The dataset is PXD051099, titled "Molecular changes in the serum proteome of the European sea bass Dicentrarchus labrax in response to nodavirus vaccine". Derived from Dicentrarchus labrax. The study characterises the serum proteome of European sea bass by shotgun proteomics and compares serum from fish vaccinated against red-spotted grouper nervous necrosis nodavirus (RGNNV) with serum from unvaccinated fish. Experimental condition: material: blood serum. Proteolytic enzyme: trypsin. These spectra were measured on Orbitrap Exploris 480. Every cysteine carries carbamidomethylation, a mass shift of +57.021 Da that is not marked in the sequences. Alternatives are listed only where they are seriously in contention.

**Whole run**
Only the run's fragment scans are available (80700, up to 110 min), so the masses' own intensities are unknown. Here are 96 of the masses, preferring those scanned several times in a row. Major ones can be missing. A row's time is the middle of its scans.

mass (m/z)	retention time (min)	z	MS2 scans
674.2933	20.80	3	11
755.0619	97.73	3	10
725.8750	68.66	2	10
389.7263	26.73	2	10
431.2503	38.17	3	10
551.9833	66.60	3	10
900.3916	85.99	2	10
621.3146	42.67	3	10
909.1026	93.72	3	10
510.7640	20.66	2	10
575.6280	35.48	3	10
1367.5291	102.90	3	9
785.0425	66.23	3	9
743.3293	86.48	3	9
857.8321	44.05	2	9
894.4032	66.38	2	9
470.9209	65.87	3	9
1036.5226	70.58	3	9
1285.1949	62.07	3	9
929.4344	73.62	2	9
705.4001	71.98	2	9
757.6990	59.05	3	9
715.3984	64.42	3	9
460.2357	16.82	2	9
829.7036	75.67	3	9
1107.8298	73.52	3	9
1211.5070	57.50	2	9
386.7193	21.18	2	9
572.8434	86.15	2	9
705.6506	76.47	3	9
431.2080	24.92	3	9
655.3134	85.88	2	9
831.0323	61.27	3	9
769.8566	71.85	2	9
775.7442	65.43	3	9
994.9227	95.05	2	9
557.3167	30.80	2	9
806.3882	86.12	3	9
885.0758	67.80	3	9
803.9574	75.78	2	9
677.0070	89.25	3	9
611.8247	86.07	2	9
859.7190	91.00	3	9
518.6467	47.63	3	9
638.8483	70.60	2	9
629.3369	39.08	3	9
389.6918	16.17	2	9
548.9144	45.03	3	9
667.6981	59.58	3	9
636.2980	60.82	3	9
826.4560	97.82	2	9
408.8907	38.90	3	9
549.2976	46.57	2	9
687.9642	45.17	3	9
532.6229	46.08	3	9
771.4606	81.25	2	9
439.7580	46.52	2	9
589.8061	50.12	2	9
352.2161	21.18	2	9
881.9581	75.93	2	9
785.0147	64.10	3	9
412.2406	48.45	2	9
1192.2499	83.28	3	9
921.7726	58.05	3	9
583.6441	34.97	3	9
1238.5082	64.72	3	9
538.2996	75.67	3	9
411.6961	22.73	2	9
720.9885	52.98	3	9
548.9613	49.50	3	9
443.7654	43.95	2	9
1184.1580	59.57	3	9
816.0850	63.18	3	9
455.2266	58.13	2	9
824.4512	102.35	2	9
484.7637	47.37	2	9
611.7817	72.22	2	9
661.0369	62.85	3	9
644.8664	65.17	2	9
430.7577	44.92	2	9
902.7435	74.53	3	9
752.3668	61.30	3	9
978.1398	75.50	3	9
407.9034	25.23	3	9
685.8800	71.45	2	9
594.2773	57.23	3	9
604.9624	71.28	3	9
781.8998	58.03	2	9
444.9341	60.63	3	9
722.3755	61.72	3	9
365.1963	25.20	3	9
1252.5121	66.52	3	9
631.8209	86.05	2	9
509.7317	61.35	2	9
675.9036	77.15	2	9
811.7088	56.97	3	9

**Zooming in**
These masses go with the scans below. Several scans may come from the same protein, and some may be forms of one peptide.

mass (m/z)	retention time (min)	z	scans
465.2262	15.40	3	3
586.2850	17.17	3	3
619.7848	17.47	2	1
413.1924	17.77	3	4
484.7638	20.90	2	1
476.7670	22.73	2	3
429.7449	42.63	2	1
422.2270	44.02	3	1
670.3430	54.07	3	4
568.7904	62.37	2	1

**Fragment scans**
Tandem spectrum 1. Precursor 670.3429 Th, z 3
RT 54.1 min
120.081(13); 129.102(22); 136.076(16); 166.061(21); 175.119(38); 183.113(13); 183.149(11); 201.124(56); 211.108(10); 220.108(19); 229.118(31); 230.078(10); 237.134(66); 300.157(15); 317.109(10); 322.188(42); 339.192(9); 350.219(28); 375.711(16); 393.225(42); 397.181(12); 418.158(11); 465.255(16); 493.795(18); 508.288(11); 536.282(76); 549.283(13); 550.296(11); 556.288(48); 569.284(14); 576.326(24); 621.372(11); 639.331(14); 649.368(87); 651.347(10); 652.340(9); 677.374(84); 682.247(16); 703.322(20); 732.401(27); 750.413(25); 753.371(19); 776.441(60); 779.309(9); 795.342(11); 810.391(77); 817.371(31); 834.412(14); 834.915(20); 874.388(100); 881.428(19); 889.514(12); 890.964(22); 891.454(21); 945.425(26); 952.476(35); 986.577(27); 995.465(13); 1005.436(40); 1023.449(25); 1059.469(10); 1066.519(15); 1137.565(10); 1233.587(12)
Peak assignments: {"576.326": "y_4", "677.374": "y_5", "339.192": "y_5 2+", "776.441": "y_6", "889.514": "y_7", "986.577": "y_8", "493.795": "y_8 2+", "834.412": "y_13 2+", "890.964": "y_14 2+", "229.118": "b_2", "1023.449": "b_8", "1233.587": "b_10", "129.102": "y_1-H2O", "211.108": "b_2-H2O", "1005.436": "b_8-H2O", "201.124": "a_2", "136.076": "immonium Y", "834.915": "y_13 2+ 13C"}
Ranked matches:
* EVICDKYDPLVTSWRK, probability 90%
Probable co-eluting peptide: VHLDAITSDNAGNM[Oxidation]YAFR/3 at m/z 670.98, with y_1 175.119, b_2 237.134, y_2 322.188, b_3 350.219, y_3 393.225, b_5 536.282, y_4 556.288, b_6 649.368, y_5 703.322, b_7 750.413, y_6 817.371, y_7 874.388, y_8 945.425, b_9 952.476, y_9 1059.469, b_10 1066.519

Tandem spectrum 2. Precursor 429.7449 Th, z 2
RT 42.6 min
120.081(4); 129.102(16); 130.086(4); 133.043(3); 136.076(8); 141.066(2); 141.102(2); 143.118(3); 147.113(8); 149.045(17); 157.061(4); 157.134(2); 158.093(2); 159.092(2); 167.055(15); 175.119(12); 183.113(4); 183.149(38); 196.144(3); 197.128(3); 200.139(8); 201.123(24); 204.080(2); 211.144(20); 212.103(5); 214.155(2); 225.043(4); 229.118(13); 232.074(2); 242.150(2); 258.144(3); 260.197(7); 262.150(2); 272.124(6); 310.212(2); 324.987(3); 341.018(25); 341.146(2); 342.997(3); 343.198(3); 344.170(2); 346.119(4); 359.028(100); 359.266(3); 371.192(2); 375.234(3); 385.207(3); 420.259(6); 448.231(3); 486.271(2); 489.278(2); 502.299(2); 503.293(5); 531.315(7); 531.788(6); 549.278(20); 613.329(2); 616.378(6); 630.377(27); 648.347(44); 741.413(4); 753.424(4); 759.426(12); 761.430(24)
Peak assignments: {"175.119": "y_1", "448.231": "y_3", "549.278": "y_4", "648.347": "y_5", "761.430": "y_6", "211.144": "b_2", "310.212": "b_3", "158.093": "y_1-NH3", "344.170": "y_2-NH3", "183.149": "a_2", "159.092": "immonium W"}
Ranked matches:
* PLVTSWR, probability 98%

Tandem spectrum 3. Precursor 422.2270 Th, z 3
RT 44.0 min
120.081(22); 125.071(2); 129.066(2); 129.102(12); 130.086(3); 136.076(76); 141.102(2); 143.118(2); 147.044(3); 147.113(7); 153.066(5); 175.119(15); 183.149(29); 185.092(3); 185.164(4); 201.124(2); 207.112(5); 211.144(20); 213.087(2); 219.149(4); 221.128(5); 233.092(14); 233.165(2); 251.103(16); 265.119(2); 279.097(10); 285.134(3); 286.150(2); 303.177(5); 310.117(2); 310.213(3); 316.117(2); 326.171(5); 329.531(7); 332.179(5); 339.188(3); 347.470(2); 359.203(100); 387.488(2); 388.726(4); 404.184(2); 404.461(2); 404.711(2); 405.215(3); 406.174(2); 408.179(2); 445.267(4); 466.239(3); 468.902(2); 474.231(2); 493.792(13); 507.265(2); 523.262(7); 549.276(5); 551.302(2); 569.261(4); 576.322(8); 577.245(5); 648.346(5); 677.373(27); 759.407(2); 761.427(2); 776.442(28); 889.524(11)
Relative to scan 1, the neutral mass is about 744.35 Da lighter. Recurring here: that scan's y_4, y_5, y_5 2+, y_6, y_7 and y_8 2+. Moved by the same mass: that scan's b_8 to 279.097 (b_2 here).
Peak assignments: {"147.113": "y_1", "576.322": "y_4", "677.373": "y_5", "339.188": "y_5 2+", "776.442": "y_6", "388.726": "y_6 2+", "889.524": "y_7", "445.267": "y_7 2+", "493.792": "y_8 2+", "329.531": "y_8 3+", "551.302": "y_9 2+", "279.097": "b_2", "129.102": "y_1-H2O", "130.086": "y_1-NH3", "759.407": "y_6-NH3", "251.103": "a_2", "310.213": "PLV internal", "326.171": "DPL internal", "474.231": "VTSW internal", "136.076": "immonium Y"}
Ranked matches:
* YDPLVTSWRK, probability 99%

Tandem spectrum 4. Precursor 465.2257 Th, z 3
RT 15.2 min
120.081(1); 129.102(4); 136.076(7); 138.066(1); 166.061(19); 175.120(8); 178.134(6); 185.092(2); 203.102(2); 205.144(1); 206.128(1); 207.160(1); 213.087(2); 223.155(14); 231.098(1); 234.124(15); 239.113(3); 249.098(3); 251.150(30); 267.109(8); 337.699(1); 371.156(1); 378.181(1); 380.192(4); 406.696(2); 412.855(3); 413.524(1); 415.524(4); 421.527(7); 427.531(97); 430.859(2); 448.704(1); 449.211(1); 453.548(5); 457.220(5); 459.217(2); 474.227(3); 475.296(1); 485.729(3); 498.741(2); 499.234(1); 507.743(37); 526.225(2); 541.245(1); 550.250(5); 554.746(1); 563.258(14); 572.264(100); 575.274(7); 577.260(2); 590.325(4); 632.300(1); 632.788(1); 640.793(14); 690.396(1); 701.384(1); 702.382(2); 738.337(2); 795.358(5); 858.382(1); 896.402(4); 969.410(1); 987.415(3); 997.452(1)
Peak assignments: {"175.120": "y_1", "378.181": "y_5 2+", "406.696": "y_6 2+", "457.220": "y_7 2+", "507.743": "y_8 2+", "572.264": "y_9 2+", "640.793": "y_10 2+", "427.531": "y_10 3+", "251.150": "b_2", "380.192": "b_3", "474.227": "y_3-NH3", "575.274": "y_4-NH3", "738.337": "y_5-NH3", "795.358": "y_6-NH3", "896.402": "y_7-NH3", "448.704": "y_7-NH3 2+", "997.452": "y_8-NH3", "498.741": "y_8-H2O 2+", "499.234": "y_8-NH3 2+", "563.258": "y_9-H2O 2+", "223.155": "a_2", "185.092": "TT-H2O internal", "203.102": "TT internal", "213.087": "ET-H2O internal", "231.098": "ET internal", "239.113": "HE-CO internal", "249.098": "HE-H2O internal", "267.109": "HE internal", "136.076": "immonium Y"}
Ranked matches:
* LHETTGYTCRR, probability 99%

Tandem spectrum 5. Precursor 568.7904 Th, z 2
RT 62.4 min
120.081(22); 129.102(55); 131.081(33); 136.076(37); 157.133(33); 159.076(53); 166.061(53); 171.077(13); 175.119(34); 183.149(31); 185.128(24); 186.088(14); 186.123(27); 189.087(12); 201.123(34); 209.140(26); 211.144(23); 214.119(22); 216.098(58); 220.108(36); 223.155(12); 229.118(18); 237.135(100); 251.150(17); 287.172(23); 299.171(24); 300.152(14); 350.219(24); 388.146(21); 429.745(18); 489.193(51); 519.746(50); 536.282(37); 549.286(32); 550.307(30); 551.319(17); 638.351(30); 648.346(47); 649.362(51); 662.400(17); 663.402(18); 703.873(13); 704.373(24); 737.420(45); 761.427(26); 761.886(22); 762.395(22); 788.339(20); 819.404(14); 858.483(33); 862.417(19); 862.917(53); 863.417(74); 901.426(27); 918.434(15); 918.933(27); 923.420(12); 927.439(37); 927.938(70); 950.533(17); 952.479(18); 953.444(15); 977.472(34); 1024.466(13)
Against scan 3, this peptide measures about 128.09 Da lighter. Shifted by that mass, divided by the ion's charge: that scan's y_6 to 648.346 (y_5 here), y_7 to 761.427 (y_6 here), y_8 2+ to 429.745 (y_7 2+ here).
Peak assignments: {"175.119": "y_1", "648.346": "y_5", "761.427": "y_6", "858.483": "y_7", "429.745": "y_7 2+", "136.076": "immonium Y"}
Ranked matches:
* YDPLVTSWR, probability 90%

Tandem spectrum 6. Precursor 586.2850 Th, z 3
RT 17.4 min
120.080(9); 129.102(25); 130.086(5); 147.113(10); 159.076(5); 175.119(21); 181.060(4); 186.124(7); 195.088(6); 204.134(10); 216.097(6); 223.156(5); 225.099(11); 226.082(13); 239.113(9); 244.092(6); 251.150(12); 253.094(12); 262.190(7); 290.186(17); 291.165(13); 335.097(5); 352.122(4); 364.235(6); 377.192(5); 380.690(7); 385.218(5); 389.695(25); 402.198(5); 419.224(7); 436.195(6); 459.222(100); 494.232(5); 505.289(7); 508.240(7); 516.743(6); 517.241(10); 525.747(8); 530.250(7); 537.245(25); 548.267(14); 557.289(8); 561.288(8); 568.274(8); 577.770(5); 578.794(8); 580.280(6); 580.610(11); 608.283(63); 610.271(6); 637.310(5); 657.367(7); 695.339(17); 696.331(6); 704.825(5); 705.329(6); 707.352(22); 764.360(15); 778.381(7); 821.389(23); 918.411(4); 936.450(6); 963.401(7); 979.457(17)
Peak assignments: {"175.119": "y_1", "436.195": "y_3", "537.245": "y_4", "608.283": "y_5", "707.352": "y_6", "821.389": "y_7", "979.457": "y_9", "377.192": "b_3", "505.289": "b_4", "778.381": "b_7", "389.695": "b_7 2+", "936.450": "b_9", "525.747": "b_10 2+", "402.198": "y_7-H2O 2+", "380.690": "b_7-H2O 2+", "516.743": "b_10-H2O 2+", "517.241": "b_10-NH3 2+", "580.280": "prec-H2O 3+", "580.610": "prec-NH3 3+"}
Ranked matches:
* RGYKGTDGTNVATCTR, probability 99%

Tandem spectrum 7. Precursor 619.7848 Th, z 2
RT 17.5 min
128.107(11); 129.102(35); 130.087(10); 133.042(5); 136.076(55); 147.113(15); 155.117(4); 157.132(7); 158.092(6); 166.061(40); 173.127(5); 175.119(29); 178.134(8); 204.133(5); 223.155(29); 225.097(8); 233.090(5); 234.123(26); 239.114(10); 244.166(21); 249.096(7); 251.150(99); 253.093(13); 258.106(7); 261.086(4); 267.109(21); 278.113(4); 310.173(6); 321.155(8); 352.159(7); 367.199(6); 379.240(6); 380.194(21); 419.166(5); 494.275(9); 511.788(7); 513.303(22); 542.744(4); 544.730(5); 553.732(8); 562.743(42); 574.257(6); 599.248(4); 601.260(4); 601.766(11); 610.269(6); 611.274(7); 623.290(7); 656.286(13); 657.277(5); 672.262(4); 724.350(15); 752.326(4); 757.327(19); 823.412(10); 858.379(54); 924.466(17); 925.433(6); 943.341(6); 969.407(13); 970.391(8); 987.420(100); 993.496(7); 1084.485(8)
Peak assignments: {"175.119": "y_1", "656.286": "y_5", "757.327": "y_6", "858.379": "y_7", "987.420": "y_8", "562.743": "y_9 2+", "251.150": "b_2", "380.194": "b_3", "158.092": "y_1-NH3", "419.166": "y_3-NH3", "969.407": "y_8-H2O", "970.391": "y_8-NH3", "223.155": "a_2", "239.114": "HE-CO internal", "267.109": "HE internal", "133.042": "immonium C(cam)", "136.076": "immonium Y"}
Ranked matches:
* LHETTGYTCR isolated at M+1, probability 99%

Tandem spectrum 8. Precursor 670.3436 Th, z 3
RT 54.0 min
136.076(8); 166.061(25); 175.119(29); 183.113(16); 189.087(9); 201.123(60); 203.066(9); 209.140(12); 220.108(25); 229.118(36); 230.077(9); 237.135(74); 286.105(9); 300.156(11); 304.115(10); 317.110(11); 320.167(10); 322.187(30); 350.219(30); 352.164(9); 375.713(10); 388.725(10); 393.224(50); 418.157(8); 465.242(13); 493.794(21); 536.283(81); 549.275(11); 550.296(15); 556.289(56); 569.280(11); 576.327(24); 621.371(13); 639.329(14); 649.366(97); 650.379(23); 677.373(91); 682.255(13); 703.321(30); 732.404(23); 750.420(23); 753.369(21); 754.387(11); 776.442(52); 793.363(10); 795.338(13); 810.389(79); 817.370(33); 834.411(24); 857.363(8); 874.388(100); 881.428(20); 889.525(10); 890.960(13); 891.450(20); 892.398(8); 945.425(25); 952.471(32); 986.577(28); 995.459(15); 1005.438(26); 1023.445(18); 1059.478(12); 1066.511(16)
Same precursor as scan 1 and at about the same time. Shared peaks include that scan's y_4, y_5, y_6, y_7, y_8, y_8 2+, y_13 2+ and y_14 2+.
Peak assignments: {"576.327": "y_4", "677.373": "y_5", "776.442": "y_6", "388.725": "y_6 2+", "889.525": "y_7", "986.577": "y_8", "493.794": "y_8 2+", "834.411": "y_13 2+", "890.960": "y_14 2+", "229.118": "b_2", "1023.445": "b_8", "1005.438": "b_8-H2O", "201.123": "a_2", "136.076": "immonium Y"}
Ranked matches:
* EVICDKYDPLVTSWRK, probability 99%
Probable co-eluting peptide: VHLDAITSDNAGNM[Oxidation]YAFR/3 at m/z 670.98, with y_1 175.119, b_2 237.135, y_2 322.187, b_3 350.219, y_3 393.224, b_4 465.242, b_5 536.283, y_4 556.289, b_6 649.366, y_5 703.321, y_6 817.370, y_7 874.388, y_8 945.425, b_9 952.471, b_10 1066.511

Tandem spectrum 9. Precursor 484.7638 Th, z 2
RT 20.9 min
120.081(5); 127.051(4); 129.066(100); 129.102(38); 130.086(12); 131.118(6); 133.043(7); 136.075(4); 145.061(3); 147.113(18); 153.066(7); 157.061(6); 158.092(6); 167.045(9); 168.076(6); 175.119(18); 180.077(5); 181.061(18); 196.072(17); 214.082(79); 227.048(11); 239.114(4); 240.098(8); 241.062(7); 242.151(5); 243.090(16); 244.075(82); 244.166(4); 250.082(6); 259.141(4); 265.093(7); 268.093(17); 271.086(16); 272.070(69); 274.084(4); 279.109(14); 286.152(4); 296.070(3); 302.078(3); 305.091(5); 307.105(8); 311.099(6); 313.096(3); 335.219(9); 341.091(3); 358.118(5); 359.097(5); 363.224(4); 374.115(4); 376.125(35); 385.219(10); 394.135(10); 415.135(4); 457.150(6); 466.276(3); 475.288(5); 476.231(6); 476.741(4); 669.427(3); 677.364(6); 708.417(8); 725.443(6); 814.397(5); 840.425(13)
Peak assignments: {"147.113": "y_1", "475.288": "y_4", "677.364": "y_5", "840.425": "y_6", "129.102": "y_1-H2O", "130.086": "y_1-NH3", "476.231": "b_3-H2O", "136.075": "immonium Y"}
Ranked matches:
* KYW[Oxidation]TQVK, probability 40%

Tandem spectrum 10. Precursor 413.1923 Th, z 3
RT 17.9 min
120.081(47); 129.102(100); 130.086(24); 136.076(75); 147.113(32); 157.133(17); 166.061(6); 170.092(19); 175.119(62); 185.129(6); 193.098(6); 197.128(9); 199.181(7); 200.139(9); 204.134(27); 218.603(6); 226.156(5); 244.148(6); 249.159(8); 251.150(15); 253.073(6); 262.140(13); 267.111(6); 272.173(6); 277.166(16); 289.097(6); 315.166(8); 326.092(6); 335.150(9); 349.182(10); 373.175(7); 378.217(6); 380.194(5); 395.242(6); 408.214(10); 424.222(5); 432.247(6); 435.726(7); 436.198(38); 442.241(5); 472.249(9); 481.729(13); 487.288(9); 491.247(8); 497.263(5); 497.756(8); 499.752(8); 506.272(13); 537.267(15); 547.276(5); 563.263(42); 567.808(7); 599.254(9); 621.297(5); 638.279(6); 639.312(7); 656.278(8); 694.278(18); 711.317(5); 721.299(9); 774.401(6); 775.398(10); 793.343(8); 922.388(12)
Compared with scan 4, the neutral mass is about 156.10 Da lighter. The peaks in common include scan 4's b_2, b_3 and y_1.
Peak assignments: {"175.119": "y_1", "335.150": "y_2", "436.198": "y_3", "218.603": "y_3 2+", "599.254": "y_4", "656.278": "y_5", "251.150": "b_2", "380.194": "b_3", "639.312": "b_6", "638.279": "y_5-H2O", "621.297": "b_6-H2O", "136.076": "immonium Y"}
Ranked matches:
* LHETTGYTCR, probability 99%

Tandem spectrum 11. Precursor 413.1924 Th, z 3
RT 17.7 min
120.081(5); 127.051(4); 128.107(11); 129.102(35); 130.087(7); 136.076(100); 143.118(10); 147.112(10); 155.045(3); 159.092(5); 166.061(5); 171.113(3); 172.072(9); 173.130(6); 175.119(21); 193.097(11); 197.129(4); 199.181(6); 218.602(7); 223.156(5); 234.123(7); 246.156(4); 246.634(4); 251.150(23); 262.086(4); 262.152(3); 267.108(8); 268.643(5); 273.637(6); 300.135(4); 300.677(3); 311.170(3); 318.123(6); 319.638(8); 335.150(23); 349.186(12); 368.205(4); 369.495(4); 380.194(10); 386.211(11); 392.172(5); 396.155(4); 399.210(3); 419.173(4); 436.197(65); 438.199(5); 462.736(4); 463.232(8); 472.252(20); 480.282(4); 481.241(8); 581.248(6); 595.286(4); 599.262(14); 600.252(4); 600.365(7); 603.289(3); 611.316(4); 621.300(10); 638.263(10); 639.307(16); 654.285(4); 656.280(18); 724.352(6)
Same precursor as scan 10 and at about the same time. Shared peaks include scan 10's b_3, b_6, y_1, y_2, y_3, y_3 2+, y_4 and y_5.
Peak assignments: {"175.119": "y_1", "335.150": "y_2", "436.197": "y_3", "218.602": "y_3 2+", "599.262": "y_4", "300.135": "y_4 2+", "656.280": "y_5", "251.150": "b_2", "380.194": "b_3", "481.241": "b_4", "639.307": "b_6", "318.123": "y_2-NH3", "419.173": "y_3-NH3", "581.248": "y_4-H2O", "319.638": "y_5-H2O 2+", "463.232": "b_4-H2O", "621.300": "b_6-H2O", "223.156": "a_2", "611.316": "a_6", "262.086": "TC internal", "267.108": "HE internal", "136.076": "immonium Y"}
Ranked matches:
* LHETTGYTCR, probability 99%

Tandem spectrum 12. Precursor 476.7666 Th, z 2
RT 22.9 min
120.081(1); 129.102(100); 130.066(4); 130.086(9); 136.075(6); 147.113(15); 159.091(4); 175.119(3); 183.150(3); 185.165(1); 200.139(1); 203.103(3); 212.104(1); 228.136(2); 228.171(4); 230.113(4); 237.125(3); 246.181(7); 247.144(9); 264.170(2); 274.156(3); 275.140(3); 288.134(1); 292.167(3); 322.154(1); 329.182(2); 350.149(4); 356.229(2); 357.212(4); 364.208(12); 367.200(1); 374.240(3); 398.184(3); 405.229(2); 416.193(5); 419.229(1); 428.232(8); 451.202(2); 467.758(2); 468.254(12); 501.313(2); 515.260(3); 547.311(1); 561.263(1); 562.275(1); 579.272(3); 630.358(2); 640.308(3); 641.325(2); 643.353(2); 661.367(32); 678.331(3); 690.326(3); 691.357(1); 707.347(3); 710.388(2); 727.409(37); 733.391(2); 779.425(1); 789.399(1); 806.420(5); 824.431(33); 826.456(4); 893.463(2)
Peak assignments: {"147.113": "y_1", "246.181": "y_2", "374.240": "y_3", "661.367": "y_5", "824.431": "y_6", "292.167": "b_2", "707.347": "b_5", "806.420": "b_6", "129.102": "y_1-H2O", "130.086": "y_1-NH3", "228.171": "y_2-H2O", "356.229": "y_3-H2O", "357.212": "y_3-NH3", "643.353": "y_5-H2O", "274.156": "b_2-H2O", "275.140": "b_2-NH3", "690.326": "b_5-NH3", "789.399": "b_6-NH3", "264.170": "a_2", "467.758": "prec-H2O 2+", "468.254": "prec-NH3 2+", "329.182": "TQV internal", "398.184": "WTQ-H2O internal", "416.193": "WTQ internal", "451.202": "YWT internal", "515.260": "WTQV internal", "136.075": "immonium Y", "159.091": "immonium W"}
Ranked matches:
* KYWTQVK, probability 98%

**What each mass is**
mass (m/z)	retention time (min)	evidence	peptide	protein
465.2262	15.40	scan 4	LHETTGYTCRR	Sushi domain-containing protein (A0A8C4NNZ1)
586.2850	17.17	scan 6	RGYKGTDGTNVATCTR	Sushi domain-containing protein (A0A8C4NNZ1)
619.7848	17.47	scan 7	LHETTGYTCR isolated at M+1	Sushi domain-containing protein (A0A8C4NNZ1)
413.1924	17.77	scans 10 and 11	LHETTGYTCR	Sushi domain-containing protein (A0A8C4NNZ1)
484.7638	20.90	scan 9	KYW[Oxidation]TQVK (only a guess)	Sushi domain-containing protein (A0A8C4NNZ1), if the peptide is right
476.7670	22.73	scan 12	KYWTQVK	Sushi domain-containing protein (A0A8C4NNZ1)
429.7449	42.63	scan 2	PLVTSWR	Sushi domain-containing protein (A0A8C4NNZ1)
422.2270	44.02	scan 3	YDPLVTSWRK	Sushi domain-containing protein (A0A8C4NNZ1)
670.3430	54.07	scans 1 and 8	EVICDKYDPLVTSWRK	Sushi domain-containing protein (A0A8C4NNZ1)
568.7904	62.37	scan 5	YDPLVTSWR	Sushi domain-containing protein (A0A8C4NNZ1)

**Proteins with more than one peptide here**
- Scans 1, 2, 3, 4, 5, 6, 7, 8, 10, 11 and 12: 8 peptides of Sushi domain-containing protein (A0A8C4NNZ1). These scans cover residues 333-380 of its 1129 residues. Scan 9 may belong here too.